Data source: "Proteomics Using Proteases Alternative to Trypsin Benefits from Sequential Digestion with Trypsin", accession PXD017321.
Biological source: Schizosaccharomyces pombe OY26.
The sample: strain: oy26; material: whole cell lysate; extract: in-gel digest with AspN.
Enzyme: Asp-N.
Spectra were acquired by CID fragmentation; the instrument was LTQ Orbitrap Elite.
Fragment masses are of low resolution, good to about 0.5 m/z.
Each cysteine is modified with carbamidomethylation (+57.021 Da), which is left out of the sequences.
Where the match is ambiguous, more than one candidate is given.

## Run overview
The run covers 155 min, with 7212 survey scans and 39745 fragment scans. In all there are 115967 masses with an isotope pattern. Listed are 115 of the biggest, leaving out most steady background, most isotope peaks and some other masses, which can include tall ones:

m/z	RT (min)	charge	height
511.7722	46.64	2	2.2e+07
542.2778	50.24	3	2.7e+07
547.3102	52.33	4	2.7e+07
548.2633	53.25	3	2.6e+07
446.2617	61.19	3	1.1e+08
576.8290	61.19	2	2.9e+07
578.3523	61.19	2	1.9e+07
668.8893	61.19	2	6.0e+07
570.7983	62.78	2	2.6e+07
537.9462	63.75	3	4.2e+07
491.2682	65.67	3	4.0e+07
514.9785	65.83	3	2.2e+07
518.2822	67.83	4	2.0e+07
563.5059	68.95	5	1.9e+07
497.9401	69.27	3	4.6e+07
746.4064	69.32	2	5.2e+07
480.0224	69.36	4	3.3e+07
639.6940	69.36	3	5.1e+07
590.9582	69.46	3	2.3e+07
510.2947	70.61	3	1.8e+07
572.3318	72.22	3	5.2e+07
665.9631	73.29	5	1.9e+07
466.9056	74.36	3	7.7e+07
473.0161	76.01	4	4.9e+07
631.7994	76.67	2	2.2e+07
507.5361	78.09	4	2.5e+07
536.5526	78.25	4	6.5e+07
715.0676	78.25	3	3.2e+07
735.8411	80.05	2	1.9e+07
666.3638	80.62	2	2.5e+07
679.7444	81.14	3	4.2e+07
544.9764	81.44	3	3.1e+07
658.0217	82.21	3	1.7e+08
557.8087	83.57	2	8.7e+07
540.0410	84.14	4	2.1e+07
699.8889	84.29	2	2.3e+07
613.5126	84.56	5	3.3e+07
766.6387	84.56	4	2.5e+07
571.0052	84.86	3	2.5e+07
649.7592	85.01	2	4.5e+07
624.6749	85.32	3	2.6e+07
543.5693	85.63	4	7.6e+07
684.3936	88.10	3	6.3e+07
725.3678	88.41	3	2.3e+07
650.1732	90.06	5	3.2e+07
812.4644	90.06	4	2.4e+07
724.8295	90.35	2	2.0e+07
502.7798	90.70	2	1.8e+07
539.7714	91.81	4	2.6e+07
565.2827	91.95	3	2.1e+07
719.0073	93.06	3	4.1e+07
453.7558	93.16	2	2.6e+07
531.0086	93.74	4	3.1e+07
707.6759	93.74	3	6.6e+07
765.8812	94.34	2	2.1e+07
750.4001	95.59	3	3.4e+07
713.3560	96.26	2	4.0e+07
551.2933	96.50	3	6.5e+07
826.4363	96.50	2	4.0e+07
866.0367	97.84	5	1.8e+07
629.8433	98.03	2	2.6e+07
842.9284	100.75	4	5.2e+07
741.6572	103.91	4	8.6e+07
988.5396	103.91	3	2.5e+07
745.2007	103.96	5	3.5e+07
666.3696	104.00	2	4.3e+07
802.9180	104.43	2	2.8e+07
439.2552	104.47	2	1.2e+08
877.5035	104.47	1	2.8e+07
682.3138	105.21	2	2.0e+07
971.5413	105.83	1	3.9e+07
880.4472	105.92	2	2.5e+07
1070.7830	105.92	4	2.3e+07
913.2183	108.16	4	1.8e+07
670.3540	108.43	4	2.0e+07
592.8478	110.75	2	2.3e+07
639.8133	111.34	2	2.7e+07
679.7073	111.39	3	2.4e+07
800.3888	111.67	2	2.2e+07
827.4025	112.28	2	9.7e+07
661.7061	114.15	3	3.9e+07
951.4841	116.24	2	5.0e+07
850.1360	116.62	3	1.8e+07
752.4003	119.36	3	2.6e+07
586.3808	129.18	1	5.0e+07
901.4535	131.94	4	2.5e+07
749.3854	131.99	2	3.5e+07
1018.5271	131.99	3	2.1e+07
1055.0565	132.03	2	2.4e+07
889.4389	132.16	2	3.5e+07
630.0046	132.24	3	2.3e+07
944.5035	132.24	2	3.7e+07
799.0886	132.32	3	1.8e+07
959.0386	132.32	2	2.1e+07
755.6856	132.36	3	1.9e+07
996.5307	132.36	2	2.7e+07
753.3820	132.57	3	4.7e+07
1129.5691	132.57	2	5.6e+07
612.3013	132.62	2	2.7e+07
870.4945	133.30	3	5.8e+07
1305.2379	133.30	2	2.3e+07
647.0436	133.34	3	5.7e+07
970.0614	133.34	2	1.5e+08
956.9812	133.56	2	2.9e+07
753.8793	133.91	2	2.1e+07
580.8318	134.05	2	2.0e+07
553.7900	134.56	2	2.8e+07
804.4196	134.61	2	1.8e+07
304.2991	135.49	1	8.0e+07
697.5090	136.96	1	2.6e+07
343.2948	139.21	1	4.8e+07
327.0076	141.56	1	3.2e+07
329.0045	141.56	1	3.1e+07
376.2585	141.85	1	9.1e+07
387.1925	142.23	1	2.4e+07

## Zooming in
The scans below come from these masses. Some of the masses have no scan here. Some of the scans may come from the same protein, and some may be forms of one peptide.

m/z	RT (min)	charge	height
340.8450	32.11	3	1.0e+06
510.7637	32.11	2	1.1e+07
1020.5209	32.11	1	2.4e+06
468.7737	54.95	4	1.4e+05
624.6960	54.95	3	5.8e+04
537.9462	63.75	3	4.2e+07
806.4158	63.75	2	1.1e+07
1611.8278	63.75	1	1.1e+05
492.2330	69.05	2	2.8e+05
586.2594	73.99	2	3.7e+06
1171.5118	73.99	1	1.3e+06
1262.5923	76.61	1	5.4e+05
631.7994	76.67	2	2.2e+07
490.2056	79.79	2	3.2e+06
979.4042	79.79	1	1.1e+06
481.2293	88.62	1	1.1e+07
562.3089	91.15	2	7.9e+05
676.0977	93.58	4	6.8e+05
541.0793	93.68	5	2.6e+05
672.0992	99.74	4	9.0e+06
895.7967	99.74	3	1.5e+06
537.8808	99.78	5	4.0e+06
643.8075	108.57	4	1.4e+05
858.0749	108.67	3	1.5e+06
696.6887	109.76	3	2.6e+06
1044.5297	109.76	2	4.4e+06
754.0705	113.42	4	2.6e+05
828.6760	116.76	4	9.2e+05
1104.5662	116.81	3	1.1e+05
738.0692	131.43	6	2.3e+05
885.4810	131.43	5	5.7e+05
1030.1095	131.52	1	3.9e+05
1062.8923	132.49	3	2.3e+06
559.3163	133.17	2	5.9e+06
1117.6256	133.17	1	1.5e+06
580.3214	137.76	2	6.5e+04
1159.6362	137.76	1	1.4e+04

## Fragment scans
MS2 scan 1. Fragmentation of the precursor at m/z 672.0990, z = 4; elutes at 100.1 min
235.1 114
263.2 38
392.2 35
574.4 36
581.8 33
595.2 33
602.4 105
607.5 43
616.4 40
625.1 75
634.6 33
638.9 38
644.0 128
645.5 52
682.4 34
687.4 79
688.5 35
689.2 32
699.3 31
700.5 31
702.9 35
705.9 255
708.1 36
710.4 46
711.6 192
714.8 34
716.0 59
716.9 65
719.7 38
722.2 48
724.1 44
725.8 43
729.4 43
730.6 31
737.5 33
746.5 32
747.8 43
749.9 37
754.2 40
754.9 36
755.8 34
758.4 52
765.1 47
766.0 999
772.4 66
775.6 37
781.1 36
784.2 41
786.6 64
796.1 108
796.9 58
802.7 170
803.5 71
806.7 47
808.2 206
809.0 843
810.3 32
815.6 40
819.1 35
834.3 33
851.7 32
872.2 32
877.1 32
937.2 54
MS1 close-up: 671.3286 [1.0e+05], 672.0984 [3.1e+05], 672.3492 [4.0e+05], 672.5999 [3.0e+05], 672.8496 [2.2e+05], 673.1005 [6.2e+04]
Sequences that fit:
1. DFEYQMEIAKKLTCAAVAIKRAE (0.90)
Protein: Probable pyruvate decarboxylase Pdc101 (pdc101, Q92345)
Peaks accounted for:
mz,ion
235.1,a2
263.2,b2
392.2,b3
616.4,y5
687.4,y6
688.5,y6 M+1
786.6,y7
796.1,b6-H2O
796.9,b6-H2O M+1

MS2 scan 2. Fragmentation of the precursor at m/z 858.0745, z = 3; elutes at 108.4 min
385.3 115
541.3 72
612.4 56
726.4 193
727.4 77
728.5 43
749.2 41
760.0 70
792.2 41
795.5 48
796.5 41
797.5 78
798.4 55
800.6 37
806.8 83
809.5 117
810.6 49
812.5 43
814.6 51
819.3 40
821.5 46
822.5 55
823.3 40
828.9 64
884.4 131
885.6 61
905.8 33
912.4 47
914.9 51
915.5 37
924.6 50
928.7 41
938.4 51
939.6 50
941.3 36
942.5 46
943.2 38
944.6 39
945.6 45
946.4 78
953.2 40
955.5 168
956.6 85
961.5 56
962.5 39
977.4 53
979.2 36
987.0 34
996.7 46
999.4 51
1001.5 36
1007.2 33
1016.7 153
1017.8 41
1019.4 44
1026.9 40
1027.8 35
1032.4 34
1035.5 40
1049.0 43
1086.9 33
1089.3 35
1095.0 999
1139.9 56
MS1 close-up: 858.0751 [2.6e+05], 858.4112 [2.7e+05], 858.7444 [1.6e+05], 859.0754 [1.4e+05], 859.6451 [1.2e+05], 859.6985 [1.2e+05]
Sequences that fit:
1. DDCTQELVDWGKAVASANARPPTA (0.90)
Protein: Probable pyruvate decarboxylase Pdc101 (pdc101, Q92345)
Peaks accounted for:
mz,ion
385.3,y4
541.3,y5
612.4,y6
726.4,y7
727.4,y7 M+1
749.2,b6
797.5,y8
806.8,y16^2
809.5,b14^2
884.4,y9
885.6,y9 M+1
955.5,y10
956.6,y10 M+1
961.5,b8
962.5,b8 M+1
1016.7,b19^2
1095.0,b20^2

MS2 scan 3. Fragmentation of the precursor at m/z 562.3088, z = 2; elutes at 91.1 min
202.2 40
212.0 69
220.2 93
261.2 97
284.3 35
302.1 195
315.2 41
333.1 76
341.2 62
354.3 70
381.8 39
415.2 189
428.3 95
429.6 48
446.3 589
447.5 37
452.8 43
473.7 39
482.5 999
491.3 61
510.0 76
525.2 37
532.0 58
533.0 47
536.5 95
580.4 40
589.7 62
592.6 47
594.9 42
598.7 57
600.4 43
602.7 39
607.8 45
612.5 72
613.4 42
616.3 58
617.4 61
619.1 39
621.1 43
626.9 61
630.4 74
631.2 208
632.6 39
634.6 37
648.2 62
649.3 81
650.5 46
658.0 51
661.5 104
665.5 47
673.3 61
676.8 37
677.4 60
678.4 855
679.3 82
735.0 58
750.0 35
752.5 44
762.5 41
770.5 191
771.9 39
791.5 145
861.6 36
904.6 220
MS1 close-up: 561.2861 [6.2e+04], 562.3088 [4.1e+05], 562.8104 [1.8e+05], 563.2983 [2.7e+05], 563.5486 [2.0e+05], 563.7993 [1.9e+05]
Sequences that fit:
1. AAPNPNILLNS (0.99)
Protein: Probable pyruvate decarboxylase Pdc101 (pdc101, Q92345)
Peaks accounted for:
mz,ion
202.2,y2-H2O
220.2,y2
315.2,y3-H2O
333.1,y3
354.3,b4
428.3,y4-H2O
446.3,y4
447.5,y4 M+1
673.3,y6
678.4,b7
679.3,b7 M+1
752.5,y7-H2O
770.5,y7
791.5,b8
904.6,b9

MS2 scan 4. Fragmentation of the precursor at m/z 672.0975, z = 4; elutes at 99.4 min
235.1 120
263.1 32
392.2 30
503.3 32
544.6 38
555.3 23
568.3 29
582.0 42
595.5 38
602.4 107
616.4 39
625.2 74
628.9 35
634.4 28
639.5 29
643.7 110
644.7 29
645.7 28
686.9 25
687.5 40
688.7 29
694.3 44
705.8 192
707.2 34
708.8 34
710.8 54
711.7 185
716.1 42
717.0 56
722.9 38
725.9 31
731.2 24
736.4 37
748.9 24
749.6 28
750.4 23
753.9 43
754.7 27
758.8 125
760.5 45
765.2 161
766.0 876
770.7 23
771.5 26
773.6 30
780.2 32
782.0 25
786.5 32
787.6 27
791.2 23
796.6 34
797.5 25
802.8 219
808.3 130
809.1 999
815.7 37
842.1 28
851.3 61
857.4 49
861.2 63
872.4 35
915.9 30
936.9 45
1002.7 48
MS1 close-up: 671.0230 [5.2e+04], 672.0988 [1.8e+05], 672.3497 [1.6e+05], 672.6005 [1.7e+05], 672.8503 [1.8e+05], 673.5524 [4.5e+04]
Same precursor as scan 1. The peaks in common include scan 1's b2, b3, y5, y6 and y7.
Sequences that fit:
1. DFEYQMEIAKKLTCAAVAIKRAE (0.99)
Protein: Probable pyruvate decarboxylase Pdc101 (pdc101, Q92345)
Peaks accounted for:
mz,ion
235.1,a2
263.1,b2
392.2,b3
503.3,y4
555.3,b4
595.5,y11^2
616.4,y5
643.7,y12-NH3^2
687.5,y6
716.1,y13^2
786.5,y7
802.8,y21-H2O^3 or y21-NH3^3

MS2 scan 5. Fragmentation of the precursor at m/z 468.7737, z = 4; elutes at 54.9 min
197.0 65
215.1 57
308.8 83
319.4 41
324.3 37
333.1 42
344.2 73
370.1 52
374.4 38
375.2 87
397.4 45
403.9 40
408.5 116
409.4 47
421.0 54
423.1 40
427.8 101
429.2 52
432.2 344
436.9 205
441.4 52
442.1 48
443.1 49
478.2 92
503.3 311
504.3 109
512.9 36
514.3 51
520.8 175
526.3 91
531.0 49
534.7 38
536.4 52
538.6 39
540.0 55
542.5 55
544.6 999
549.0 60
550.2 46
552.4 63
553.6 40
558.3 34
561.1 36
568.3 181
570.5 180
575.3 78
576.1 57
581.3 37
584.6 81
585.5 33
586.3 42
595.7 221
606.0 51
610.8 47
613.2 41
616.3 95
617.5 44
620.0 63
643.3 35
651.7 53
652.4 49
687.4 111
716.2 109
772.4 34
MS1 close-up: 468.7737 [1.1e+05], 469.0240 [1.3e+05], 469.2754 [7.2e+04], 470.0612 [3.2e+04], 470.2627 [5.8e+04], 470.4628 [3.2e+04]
Relative to scan 4, the neutral mass is about 813.30 Da lighter. Recurring here: scan 4's y4, y5, y6, y11^2 and y13^2.
Sequences that fit:
1. EIAKKLTCAAVAIKRAE (0.99)
Protein: Probable pyruvate decarboxylase Pdc101 (pdc101, Q92345)
Peaks accounted for:
mz,ion
308.8,y5^2
375.2,y3
503.3,y4
504.3,y4 M+1
570.5,b5
595.7,y11^2
616.3,y5
617.5,y5 M+1
687.4,y6
716.2,y13^2

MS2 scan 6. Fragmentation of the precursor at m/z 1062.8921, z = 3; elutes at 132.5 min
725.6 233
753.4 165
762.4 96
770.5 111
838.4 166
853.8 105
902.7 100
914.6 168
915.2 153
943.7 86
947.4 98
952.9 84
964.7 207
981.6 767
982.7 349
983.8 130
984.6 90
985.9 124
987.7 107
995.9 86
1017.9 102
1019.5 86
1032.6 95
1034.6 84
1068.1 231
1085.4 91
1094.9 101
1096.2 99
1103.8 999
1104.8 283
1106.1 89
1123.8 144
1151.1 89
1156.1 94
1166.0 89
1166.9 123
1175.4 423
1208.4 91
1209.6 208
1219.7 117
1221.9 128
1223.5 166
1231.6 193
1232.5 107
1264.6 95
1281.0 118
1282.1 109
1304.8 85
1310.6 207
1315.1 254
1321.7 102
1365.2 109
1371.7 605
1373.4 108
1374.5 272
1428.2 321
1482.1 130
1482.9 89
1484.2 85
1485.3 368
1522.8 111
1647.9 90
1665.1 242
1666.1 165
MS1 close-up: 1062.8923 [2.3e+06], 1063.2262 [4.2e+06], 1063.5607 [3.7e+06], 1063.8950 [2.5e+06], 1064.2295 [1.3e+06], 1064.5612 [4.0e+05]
Sequences that fit:
1. DLVIGAGVLFNDYSTVGWRAAPNPNILLNS (0.90)
Protein: Probable pyruvate decarboxylase Pdc101 (pdc101, Q92345)
Peaks accounted for:
mz,ion
725.6,b8
770.5,y7
964.7,y9-NH3
981.6,y9
982.7,y9 M+1
985.9,b10
1032.6,b19^2
1068.1,b20^2
1103.8,b21^2
1123.8,y11
1175.4,y21^2
1209.6,b23^2
1315.1,b25^2
1428.2,b27^2
1522.8,y14
1665.1,b16
1666.1,b16 M+1

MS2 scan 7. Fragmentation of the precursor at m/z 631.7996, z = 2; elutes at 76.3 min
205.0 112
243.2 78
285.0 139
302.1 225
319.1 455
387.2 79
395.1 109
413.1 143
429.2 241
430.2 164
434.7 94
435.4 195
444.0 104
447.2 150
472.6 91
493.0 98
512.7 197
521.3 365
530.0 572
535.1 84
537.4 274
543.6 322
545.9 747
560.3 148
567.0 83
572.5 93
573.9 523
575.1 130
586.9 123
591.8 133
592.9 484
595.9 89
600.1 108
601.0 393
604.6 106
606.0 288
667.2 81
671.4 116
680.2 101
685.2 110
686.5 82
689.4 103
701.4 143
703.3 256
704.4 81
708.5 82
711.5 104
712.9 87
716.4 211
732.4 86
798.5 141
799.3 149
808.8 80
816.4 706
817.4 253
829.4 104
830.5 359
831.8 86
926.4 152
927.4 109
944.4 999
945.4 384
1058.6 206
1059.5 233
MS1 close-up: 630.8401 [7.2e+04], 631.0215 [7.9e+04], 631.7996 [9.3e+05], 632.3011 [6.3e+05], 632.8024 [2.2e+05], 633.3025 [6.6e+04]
Sequences that fit:
1. DGPYNRIQNW (0.99)
Protein: Probable pyruvate decarboxylase Pdc101 (pdc101, Q92345)
Peaks accounted for:
mz,ion
205.0,y1
302.1,y2-NH3
319.1,y2
429.2,y3-H2O
447.2,y3
530.0,b9^2
545.9,y8^2
560.3,y4
685.2,b6-H2O
703.3,b6
704.4,b6 M+1
716.4,y5
798.5,b7-H2O
799.3,b7-NH3
816.4,b7
817.4,b7 M+1
830.5,y6
926.4,b8-H2O
944.4,b8
945.4,b8 M+1
1058.6,b9

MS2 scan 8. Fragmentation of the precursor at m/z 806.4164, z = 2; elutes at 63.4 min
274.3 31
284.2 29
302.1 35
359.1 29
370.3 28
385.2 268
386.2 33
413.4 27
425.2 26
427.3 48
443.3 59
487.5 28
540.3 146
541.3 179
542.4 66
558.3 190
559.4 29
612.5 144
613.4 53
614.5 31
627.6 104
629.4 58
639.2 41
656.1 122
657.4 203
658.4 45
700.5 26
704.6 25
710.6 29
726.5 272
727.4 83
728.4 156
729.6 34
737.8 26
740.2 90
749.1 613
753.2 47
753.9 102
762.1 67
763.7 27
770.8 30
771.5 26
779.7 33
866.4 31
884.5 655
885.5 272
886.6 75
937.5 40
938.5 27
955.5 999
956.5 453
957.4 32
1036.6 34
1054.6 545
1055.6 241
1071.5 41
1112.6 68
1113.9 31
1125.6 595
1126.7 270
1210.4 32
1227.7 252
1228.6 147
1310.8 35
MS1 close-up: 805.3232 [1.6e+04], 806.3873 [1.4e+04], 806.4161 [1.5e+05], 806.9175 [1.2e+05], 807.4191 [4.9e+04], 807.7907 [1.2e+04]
Relative to scan 2, the neutral mass is about 960.38 Da lighter. Recurring here: scan 2's y4, y5, y6, y7, y9 and y10.
Sequences that fit:
1. DWGKAVASANARPPTA (0.99)
Protein: Probable pyruvate decarboxylase Pdc101 (pdc101, Q92345)
Peaks accounted for:
mz,ion
274.3,a2
284.2,b2-H2O
302.1,b2
359.1,b3
385.2,y4
386.2,y4 M+1
540.3,b5-H2O
541.3,y5
542.4,y5 M+1
558.3,b5
559.4,b5 M+1
612.5,y6
613.4,y6 M+1
627.6,y13^2
629.4,a6
656.1,y14^2
657.4,b6
658.4,b6 M+1
700.5,a7
726.5,y7
727.4,y7 M+1
728.4,b7
749.1,y15^2
866.4,y9-H2O
884.5,y9
885.5,y9 M+1
937.5,y10-H2O
955.5,y10
956.5,y10 M+1
1036.6,y11-H2O
1054.6,y11
1055.6,y11 M+1
1071.5,b11
1125.6,y12
1126.7,y12 M+1
1227.7,b12
1228.6,b12 M+1
1310.8,y14

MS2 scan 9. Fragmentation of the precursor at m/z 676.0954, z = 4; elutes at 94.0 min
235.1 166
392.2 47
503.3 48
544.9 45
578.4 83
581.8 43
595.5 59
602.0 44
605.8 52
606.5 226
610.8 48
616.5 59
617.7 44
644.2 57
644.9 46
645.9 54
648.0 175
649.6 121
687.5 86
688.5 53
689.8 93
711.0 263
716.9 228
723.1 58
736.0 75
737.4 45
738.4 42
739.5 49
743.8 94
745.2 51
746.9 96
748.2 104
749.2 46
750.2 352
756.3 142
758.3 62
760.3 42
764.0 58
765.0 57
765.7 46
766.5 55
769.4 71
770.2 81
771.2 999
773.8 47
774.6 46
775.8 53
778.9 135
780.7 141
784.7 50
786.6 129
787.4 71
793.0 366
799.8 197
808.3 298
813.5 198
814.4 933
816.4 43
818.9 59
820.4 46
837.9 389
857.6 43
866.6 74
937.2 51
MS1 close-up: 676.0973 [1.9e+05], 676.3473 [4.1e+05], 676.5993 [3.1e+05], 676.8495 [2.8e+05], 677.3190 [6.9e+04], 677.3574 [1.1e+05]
Compared with scan 1, the neutral mass is about 15.99 Da heavier. The peaks in common include scan 1's b3, y5, y6 and y7.
Sequences that fit:
1. DFEYQM[Oxidation]EIAKKLTCAAVAIKRAE (0.90)
Protein: Probable pyruvate decarboxylase Pdc101 (pdc101, Q92345)
Peaks accounted for:
mz,ion
235.1,a2
392.2,b3
503.3,y4
595.5,y11^2
616.5,y5
687.5,y6
748.2,b12-H2O^2 or b12-NH3^2
771.2,y20^3 or y14-H2O^2
786.6,y7
787.4,y7 M+1
857.6,y8

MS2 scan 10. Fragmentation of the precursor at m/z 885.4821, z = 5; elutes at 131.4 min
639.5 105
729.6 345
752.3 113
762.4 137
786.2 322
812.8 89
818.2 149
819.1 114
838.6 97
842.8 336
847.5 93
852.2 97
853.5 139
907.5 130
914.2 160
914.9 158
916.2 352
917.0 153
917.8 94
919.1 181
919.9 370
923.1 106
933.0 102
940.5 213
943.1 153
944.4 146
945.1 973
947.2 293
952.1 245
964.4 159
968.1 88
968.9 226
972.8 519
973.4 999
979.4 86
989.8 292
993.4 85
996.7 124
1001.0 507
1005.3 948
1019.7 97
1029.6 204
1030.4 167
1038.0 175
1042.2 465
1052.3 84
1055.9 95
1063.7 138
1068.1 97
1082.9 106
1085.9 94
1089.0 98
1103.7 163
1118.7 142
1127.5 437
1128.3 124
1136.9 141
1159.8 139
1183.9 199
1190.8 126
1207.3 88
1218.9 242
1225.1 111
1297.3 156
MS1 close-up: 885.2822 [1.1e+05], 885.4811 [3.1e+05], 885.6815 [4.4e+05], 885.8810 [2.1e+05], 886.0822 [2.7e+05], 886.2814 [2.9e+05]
Sequences that fit:
1. DGSFQLTGQEISQMIRHKLPVLIFLLNNRGYTIEIQIH picked at isotope +1 (0.80)
Protein: Probable pyruvate decarboxylase Pdc101 (pdc101, Q92345), if the peptide is right
Peaks accounted for:
mz,ion
639.5,y5
729.6,y12^2
786.2,y13^2
842.8,y14^2
853.5,y7
916.2,y15^2
972.8,y16^2
1127.5,y19^2
1183.9,y20^2 or b21^2

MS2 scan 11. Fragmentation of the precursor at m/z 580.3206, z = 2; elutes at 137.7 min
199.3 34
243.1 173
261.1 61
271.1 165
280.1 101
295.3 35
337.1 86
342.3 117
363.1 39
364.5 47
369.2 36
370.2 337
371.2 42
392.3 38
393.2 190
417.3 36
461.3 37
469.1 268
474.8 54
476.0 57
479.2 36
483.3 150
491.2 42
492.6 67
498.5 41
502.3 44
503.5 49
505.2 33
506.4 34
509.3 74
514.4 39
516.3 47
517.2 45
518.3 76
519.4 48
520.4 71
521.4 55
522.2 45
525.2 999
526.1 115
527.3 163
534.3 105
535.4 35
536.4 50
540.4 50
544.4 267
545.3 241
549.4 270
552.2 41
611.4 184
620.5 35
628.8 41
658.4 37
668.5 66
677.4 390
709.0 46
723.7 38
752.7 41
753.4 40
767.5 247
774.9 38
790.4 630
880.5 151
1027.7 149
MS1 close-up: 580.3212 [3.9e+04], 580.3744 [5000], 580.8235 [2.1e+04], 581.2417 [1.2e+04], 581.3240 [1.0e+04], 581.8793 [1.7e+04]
Sequences that fit:
1. [Acetyl]-DLVIGAGVLFN (0.85)
Protein: Probable pyruvate decarboxylase Pdc101 (pdc101, Q92345)
Peaks accounted for:
mz,ion
243.1,a2
271.1,b2
280.1,y2
342.3,a3
370.2,b3
371.2,b3 M+1
393.2,y3
483.3,b4
540.4,b5
549.4,y5
611.4,b6
668.5,b7
677.4,y7
767.5,b8
790.4,y8
880.5,b9
1027.7,b10

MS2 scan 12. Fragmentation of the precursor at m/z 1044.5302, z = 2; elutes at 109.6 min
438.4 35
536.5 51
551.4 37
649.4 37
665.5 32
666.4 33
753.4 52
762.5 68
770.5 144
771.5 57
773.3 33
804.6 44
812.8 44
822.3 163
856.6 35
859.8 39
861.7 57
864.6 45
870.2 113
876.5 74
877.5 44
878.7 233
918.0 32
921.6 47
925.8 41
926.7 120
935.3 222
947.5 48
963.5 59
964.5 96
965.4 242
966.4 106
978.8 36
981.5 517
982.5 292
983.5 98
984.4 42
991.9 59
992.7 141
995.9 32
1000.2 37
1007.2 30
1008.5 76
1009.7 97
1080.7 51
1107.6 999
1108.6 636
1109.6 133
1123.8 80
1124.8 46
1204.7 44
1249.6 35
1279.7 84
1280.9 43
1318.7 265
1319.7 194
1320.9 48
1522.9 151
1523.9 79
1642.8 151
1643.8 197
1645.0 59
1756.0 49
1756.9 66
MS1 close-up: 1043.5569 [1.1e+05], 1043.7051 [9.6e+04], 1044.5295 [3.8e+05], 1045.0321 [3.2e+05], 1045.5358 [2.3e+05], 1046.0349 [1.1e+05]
Relative to scan 3, the neutral mass is about 964.44 Da heavier. Shared peaks include that scan's y7. Moved by the same mass: that scan's b4 to 1318.7 (b12 here), b7 to 1642.8 (b15 here), b8 to 1756.0 (b16 here).
Sequences that fit:
1. DYSTVGWRAAPNPNILLNS (0.99)
Protein: Probable pyruvate decarboxylase Pdc101 (pdc101, Q92345)
Peaks accounted for:
mz,ion
770.5,y7
771.5,y7 M+1
822.3,b15^2
878.7,b16^2
935.3,b17^2
947.5,b8-H2O
963.5,y9-H2O
964.5,y9-NH3
965.4,b8
966.4,b8 M+1
981.5,y9
982.5,y9 M+1
1008.5,a9
1107.6,b10
1108.6,b10 M+1
1204.7,b11
1279.7,y12
1280.9,y12 M+1
1318.7,b12
1319.7,b12 M+1
1522.9,y14
1523.9,y14 M+1
1642.8,b15
1756.0,b16

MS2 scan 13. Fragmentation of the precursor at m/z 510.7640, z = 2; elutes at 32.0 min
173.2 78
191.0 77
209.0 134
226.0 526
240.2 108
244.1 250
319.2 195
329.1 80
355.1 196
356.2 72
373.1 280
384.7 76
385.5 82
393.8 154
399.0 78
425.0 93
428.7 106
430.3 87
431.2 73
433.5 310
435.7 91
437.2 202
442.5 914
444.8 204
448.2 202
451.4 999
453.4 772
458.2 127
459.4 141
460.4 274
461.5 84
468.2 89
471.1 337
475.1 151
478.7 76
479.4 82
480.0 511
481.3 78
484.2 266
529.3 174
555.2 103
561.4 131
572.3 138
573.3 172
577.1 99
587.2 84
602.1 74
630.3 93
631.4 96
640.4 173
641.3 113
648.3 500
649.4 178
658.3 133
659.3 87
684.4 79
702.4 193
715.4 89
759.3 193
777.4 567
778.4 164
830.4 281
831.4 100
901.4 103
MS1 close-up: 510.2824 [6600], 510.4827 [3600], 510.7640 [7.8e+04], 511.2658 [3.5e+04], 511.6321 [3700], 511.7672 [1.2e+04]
Sequences that fit:
1. DKESLEKAT (0.99)
Protein: Probable pyruvate decarboxylase Pdc101 (pdc101, Q92345)
Peaks accounted for:
mz,ion
173.2,y2-H2O
191.0,y2
244.1,b2
319.2,y3
355.1,b3-H2O
373.1,b3
448.2,y4
451.4,b8^2
453.4,y8^2
555.2,b5-H2O
561.4,y5
573.3,b5
630.3,y6-H2O
631.4,y6-NH3
648.3,y6
649.4,y6 M+1
684.4,b6-H2O
702.4,b6
759.3,y7-H2O
777.4,y7
778.4,y7 M+1
830.4,b7
831.4,b7 M+1
901.4,b8

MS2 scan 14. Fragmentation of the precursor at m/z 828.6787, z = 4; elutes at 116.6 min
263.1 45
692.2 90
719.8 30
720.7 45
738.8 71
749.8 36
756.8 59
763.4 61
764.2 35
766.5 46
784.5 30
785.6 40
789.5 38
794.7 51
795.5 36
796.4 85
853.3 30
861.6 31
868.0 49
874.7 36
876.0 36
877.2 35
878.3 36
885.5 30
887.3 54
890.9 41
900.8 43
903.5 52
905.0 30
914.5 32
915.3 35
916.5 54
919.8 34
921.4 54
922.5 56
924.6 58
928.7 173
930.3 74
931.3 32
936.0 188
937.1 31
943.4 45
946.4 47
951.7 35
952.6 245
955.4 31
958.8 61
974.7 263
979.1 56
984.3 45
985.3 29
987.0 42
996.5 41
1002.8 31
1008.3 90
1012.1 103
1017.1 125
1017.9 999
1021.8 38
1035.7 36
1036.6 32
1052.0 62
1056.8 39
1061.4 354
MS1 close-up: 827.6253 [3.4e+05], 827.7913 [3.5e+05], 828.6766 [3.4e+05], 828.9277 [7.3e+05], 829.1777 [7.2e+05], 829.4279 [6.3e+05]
Sequences that fit:
1. DFEYQMEIAKKLTCAAVAIKRAEDAPVMI (0.90)
Protein: Probable pyruvate decarboxylase Pdc101 (pdc101, Q92345)
Peaks accounted for:
mz,ion
692.2,b11^2
796.4,b6-H2O
943.4,b7
1017.1,y27^3 or b27^3

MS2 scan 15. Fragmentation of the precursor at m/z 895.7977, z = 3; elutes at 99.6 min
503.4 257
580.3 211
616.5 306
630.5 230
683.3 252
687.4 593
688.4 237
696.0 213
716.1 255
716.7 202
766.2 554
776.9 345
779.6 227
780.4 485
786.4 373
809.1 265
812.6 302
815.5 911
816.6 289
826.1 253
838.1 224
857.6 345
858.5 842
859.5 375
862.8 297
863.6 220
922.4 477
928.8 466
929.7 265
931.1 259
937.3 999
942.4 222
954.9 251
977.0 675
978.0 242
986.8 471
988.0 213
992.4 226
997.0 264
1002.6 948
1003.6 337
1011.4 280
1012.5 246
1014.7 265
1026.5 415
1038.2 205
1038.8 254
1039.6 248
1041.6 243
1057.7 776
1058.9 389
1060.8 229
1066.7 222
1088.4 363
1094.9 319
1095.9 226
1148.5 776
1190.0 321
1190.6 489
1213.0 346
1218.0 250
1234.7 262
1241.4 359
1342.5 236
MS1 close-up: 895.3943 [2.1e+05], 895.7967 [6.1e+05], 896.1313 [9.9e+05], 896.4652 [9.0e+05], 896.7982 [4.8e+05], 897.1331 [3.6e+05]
Same neutral mass as scan 1, at another charge and at about the same time. Recurring here: that scan's y5, y6 and y7.
Sequences that fit:
1. DFEYQMEIAKKLTCAAVAIKRAE (0.99)
Protein: Probable pyruvate decarboxylase Pdc101 (pdc101, Q92345)
Peaks accounted for:
mz,ion
503.4,y4
616.5,y5
683.3,b5
687.4,y6
688.4,y6 M+1
716.1,y13^2
780.4,y14^2
786.4,y7
815.5,y15^2
857.6,y8
928.8,y9
929.7,y9 M+1
1088.4,y10

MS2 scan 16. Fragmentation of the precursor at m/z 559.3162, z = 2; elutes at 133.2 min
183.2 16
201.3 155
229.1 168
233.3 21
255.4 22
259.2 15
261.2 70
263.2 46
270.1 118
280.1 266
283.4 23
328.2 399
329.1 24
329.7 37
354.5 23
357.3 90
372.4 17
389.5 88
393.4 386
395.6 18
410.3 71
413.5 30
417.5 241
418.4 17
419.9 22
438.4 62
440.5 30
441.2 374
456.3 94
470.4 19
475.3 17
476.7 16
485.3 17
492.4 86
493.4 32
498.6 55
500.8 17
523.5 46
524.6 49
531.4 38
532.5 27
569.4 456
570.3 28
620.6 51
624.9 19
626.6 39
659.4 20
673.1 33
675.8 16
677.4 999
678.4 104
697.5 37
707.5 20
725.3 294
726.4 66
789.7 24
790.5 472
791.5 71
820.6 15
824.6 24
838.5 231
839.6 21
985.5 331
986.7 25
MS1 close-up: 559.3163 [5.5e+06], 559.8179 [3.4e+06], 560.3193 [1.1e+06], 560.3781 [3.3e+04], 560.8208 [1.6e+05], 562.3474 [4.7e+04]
Relative to scan 11, the neutral mass is about 42.01 Da lighter. The peaks in common include scan 11's y2, y7 and y8. Shifted by that mass: scan 11's b2 to 229.1, b3 to 328.2, b4 to 441.2, b6 to 569.4, b8 to 725.3.
Sequences that fit:
1. DLVIGAGVLFN (0.99)
Protein: Probable pyruvate decarboxylase Pdc101 (pdc101, Q92345)
Peaks accounted for:
mz,ion
201.3,a2
229.1,b2
263.2,y2-NH3
280.1,y2
328.2,b3
441.2,b4
492.4,y4
493.4,y4 M+1
569.4,b6
570.3,b6 M+1
677.4,y7
678.4,y7 M+1
725.3,b8
726.4,b8 M+1
790.5,y8
791.5,y8 M+1
838.5,b9
839.6,b9 M+1
985.5,b10
986.7,b10 M+1

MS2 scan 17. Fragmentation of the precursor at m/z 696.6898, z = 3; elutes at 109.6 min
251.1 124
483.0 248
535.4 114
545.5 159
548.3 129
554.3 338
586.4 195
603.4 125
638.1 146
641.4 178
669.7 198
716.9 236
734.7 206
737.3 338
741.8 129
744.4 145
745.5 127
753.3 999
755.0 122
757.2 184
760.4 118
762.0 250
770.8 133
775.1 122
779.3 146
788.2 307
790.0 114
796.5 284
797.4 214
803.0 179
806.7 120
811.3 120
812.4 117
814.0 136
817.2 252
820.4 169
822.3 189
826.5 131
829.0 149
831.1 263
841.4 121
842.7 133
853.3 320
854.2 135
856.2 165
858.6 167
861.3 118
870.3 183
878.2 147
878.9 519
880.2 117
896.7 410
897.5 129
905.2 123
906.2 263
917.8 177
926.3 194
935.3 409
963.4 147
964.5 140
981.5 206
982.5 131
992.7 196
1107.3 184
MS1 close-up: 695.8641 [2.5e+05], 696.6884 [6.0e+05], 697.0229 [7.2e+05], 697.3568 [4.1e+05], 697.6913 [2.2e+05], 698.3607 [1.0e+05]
Same neutral mass as scan 12, in a different charge state and at about the same time. The peaks in common include scan 12's b15^2, b16^2, b17^2 and y9.
Sequences that fit:
1. DYSTVGWRAAPNPNILLNS (0.99)
Protein: Probable pyruvate decarboxylase Pdc101 (pdc101, Q92345)
Peaks accounted for:
mz,ion
251.1,a2
554.3,b10^2
762.0,y14^2
822.3,b15^2
878.9,b16^2
896.7,y17-H2O^2
935.3,b17^2
981.5,y9
982.5,y9 M+1

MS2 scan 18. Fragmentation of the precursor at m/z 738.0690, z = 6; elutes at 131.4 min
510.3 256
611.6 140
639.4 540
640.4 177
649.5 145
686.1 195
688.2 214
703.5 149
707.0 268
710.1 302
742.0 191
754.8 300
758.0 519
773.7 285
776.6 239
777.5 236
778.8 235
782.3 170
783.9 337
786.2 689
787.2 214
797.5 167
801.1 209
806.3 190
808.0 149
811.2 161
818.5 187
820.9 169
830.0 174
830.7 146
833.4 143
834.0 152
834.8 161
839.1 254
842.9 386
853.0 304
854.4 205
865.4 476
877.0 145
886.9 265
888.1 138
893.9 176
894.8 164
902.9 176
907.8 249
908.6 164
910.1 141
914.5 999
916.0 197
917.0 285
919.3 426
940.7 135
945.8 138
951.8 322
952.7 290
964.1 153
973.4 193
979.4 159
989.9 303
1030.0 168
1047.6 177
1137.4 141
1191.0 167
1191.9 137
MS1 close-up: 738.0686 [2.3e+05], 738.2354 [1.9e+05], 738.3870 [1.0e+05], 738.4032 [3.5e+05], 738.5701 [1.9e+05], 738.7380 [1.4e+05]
Sequences that fit:
1. DGSFQLTGQEISQMIRHKLPVLIFLLNNRGYTIEIQIH picked at isotope +1 (0.55)
Protein: Probable pyruvate decarboxylase Pdc101 (pdc101, Q92345), if the peptide is right
Peaks accounted for:
mz,ion
510.3,y4
639.4,y5
640.4,y5 M+1
786.2,y13^2
806.3,b8
951.8,b25^3

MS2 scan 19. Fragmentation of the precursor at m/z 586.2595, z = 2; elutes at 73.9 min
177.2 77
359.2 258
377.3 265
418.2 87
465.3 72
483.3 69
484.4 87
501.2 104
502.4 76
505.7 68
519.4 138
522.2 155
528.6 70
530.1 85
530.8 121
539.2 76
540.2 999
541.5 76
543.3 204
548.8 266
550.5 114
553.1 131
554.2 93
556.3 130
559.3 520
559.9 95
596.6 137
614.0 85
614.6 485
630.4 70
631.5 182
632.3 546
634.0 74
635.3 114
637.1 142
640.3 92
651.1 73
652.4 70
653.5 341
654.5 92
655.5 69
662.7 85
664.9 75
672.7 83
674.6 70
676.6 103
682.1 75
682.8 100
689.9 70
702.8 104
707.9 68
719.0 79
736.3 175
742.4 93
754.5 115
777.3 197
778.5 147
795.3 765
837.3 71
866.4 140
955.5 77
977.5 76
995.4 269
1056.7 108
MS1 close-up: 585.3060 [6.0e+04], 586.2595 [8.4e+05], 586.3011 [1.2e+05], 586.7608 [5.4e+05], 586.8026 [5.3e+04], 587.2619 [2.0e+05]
Sequences that fit:
1. DSNTTLYAETG (0.99)
Protein: Probable pyruvate decarboxylase Pdc101 (pdc101, Q92345)
Peaks accounted for:
mz,ion
177.2,y2
359.2,y4-H2O
377.3,y4
418.2,b4
501.2,b5-H2O
519.4,b5
522.2,y5-H2O
540.2,y5
632.3,b6
635.3,y6-H2O
653.5,y6
654.5,y6 M+1
736.3,y7-H2O
754.5,y7
777.3,b7-H2O
795.3,b7
837.3,y8-H2O
866.4,b8
977.5,b9-H2O
995.4,b9
1056.7,y10

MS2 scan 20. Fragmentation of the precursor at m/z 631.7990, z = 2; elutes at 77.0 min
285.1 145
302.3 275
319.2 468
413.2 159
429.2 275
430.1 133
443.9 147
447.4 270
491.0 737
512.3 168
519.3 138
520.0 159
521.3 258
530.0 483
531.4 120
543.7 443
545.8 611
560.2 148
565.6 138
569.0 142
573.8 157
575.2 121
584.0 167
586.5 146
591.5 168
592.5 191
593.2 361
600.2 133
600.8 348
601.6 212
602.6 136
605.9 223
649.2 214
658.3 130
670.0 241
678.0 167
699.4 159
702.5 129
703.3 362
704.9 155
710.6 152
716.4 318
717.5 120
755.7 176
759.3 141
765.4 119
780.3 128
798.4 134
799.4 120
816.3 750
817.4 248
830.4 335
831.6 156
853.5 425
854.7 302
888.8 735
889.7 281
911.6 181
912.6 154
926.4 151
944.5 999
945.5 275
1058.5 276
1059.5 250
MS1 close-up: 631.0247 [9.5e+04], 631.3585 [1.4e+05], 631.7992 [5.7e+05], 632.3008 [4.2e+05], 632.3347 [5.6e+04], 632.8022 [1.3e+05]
The same precursor as scan 7. Recurring here: that scan's b8, b9, b9^2, y2, y4, y5, y6 and y8^2.
Sequences that fit:
1. DGPYNRIQNW (0.99)
Protein: Probable pyruvate decarboxylase Pdc101 (pdc101, Q92345)
Peaks accounted for:
mz,ion
319.2,y2
429.2,y3-H2O
519.3,a5
530.0,b9^2
545.8,y8^2
560.2,y4
699.4,y5-NH3
703.3,b6
716.4,y5
717.5,y5 M+1
798.4,b7-H2O
816.3,b7
817.4,b7 M+1
830.4,y6
926.4,b8-H2O
944.5,b8
945.5,b8 M+1
1058.5,b9

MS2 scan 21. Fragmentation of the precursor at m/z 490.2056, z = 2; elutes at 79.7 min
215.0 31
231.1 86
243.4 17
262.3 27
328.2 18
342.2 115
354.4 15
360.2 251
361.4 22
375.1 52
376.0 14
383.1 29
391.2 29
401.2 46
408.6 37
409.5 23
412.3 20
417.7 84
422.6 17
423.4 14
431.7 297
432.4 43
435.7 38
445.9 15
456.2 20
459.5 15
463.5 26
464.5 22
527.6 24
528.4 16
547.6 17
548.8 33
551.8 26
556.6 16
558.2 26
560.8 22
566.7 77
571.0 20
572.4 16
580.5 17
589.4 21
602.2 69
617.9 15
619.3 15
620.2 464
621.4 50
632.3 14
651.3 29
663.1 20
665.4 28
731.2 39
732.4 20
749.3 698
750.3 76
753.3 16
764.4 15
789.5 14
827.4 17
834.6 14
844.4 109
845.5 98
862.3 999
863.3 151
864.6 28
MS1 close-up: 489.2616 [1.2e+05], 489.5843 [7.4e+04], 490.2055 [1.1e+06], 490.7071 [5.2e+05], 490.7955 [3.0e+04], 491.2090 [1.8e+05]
Sequences that fit:
1. DDCTQELV (0.95)
Protein: Probable pyruvate decarboxylase Pdc101 (pdc101, Q92345)
Peaks accounted for:
mz,ion
231.1,b2 or y2
342.2,y3-H2O
360.2,y3
361.4,y3 M+1
391.2,b3
589.4,y5
602.2,b5-H2O
620.2,b5
731.2,b6-H2O
749.3,b6 or y6
844.4,b7-H2O
862.3,b7
863.3,b7 M+1

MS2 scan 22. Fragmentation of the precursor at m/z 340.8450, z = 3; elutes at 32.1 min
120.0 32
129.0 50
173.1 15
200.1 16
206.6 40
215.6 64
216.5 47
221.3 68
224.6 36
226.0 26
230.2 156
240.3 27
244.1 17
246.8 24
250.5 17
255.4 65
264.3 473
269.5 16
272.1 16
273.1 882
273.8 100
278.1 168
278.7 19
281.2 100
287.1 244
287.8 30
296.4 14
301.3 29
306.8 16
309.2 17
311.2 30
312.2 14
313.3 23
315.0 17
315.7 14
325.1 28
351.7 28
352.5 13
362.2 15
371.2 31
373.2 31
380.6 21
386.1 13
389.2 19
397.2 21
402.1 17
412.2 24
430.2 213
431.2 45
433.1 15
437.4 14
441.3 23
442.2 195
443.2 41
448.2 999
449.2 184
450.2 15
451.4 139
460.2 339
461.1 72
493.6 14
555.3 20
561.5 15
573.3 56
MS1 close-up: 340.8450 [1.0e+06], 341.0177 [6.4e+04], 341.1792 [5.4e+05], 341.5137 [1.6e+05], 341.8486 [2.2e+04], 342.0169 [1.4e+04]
The same neutral mass as scan 13, in a different charge state and at about the same time. The peaks in common include that scan's b3, b5, b8^2 and y4.
Sequences that fit:
1. DKESLEKAT (0.99)
Protein: Probable pyruvate decarboxylase Pdc101 (pdc101, Q92345)
Peaks accounted for:
mz,ion
120.0,y1
278.1,b5-H2O^2
281.2,y5^2
287.1,b5^2
373.2,b3
430.2,y4-H2O
431.2,y4-H2O M+1
442.2,b8-H2O^2 or b4-H2O
448.2,y4
449.2,y4 M+1
451.4,b8^2
460.2,b4
461.1,b4 M+1
573.3,b5

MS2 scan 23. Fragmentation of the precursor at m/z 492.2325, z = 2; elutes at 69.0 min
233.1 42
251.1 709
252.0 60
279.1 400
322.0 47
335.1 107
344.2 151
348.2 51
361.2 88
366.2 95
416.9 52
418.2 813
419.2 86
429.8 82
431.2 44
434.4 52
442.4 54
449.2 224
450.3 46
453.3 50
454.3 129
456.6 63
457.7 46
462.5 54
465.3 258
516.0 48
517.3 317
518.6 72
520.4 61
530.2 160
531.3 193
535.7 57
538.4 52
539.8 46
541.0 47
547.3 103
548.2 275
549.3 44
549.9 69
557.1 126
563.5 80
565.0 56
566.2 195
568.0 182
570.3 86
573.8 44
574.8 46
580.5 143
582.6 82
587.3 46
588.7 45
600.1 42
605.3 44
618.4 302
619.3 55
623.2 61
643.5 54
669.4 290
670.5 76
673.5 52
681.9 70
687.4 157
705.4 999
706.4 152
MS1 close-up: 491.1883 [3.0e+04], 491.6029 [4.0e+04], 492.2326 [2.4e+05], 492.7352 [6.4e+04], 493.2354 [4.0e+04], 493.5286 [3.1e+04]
Sequences that fit:
1. DYSTVGWR (0.99)
Protein: Probable pyruvate decarboxylase Pdc101 (pdc101, Q92345)
Peaks accounted for:
mz,ion
251.1,a2
279.1,b2
344.2,y2-NH3 or y6-H2O^2
348.2,b3-H2O
361.2,y2
366.2,b3
418.2,y3
419.2,y3 M+1
449.2,b4-H2O
450.3,b4-H2O M+1
517.3,y4
548.2,b5-H2O
549.3,b5-H2O M+1
566.2,b5
605.3,b6-H2O
618.4,y5
619.3,y5 M+1
623.2,b6
687.4,y6-H2O
705.4,y6
706.4,y6 M+1

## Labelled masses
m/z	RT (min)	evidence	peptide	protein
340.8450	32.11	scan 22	DKESLEKAT	pdc101
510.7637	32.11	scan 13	DKESLEKAT	pdc101
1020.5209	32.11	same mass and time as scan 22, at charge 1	DKESLEKAT	pdc101
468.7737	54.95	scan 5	EIAKKLTCAAVAIKRAE	pdc101
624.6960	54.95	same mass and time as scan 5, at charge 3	EIAKKLTCAAVAIKRAE	pdc101
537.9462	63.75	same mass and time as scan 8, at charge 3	DWGKAVASANARPPTA	pdc101
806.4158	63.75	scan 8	DWGKAVASANARPPTA	pdc101
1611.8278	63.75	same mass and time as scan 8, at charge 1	DWGKAVASANARPPTA	pdc101
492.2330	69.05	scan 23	DYSTVGWR	pdc101
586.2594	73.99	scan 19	DSNTTLYAETG	pdc101
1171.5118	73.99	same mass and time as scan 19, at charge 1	DSNTTLYAETG	pdc101
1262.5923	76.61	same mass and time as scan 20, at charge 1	DGPYNRIQNW	pdc101
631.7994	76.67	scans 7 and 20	DGPYNRIQNW	pdc101
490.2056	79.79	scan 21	DDCTQELV	pdc101
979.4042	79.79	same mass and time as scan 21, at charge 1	DDCTQELV	pdc101
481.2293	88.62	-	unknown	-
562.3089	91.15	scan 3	AAPNPNILLNS	pdc101
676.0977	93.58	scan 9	DFEYQM[Oxidation]EIAKKLTCAAVAIKRAE	pdc101
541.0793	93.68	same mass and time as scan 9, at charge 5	DFEYQM[Oxidation]EIAKKLTCAAVAIKRAE	pdc101
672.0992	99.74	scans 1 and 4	DFEYQMEIAKKLTCAAVAIKRAE	pdc101
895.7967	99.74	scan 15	DFEYQMEIAKKLTCAAVAIKRAE	pdc101
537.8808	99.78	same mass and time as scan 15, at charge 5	DFEYQMEIAKKLTCAAVAIKRAE	pdc101
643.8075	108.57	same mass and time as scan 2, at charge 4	DDCTQELVDWGKAVASANARPPTA	pdc101
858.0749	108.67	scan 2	DDCTQELVDWGKAVASANARPPTA	pdc101
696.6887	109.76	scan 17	DYSTVGWRAAPNPNILLNS	pdc101
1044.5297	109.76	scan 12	DYSTVGWRAAPNPNILLNS	pdc101
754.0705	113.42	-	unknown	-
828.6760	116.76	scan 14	DFEYQMEIAKKLTCAAVAIKRAEDAPVMI	pdc101
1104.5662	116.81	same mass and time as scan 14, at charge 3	DFEYQMEIAKKLTCAAVAIKRAEDAPVMI	pdc101
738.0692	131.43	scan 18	DGSFQLTGQEISQMIRHKLPVLIFLLNNRGYTIEIQIH picked at isotope +1 (uncertain)	pdc101, if the peptide is right
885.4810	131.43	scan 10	DGSFQLTGQEISQMIRHKLPVLIFLLNNRGYTIEIQIH picked at isotope +1 (uncertain)	pdc101, if the peptide is right
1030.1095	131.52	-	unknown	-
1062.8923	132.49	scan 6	DLVIGAGVLFNDYSTVGWRAAPNPNILLNS	pdc101
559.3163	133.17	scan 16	DLVIGAGVLFN	pdc101
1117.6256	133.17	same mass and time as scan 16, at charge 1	DLVIGAGVLFN	pdc101
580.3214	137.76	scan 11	[Acetyl]-DLVIGAGVLFN	pdc101
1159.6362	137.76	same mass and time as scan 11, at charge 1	[Acetyl]-DLVIGAGVLFN	pdc101

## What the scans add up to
- Scans 1, 2, 3, 4, 5, 6, 7, 8, 9, 11, 12, 13, 14, 15, 16, 17, 19, 20, 21, 22 and 23: 14 peptides of Probable pyruvate decarboxylase Pdc101 (pdc101, Q92345). These scans cover residues 126-154, 197-205, 285-314, 385-395, 484-493 and 544-567 of its 569 residues. Scans 10 and 18 may belong here too.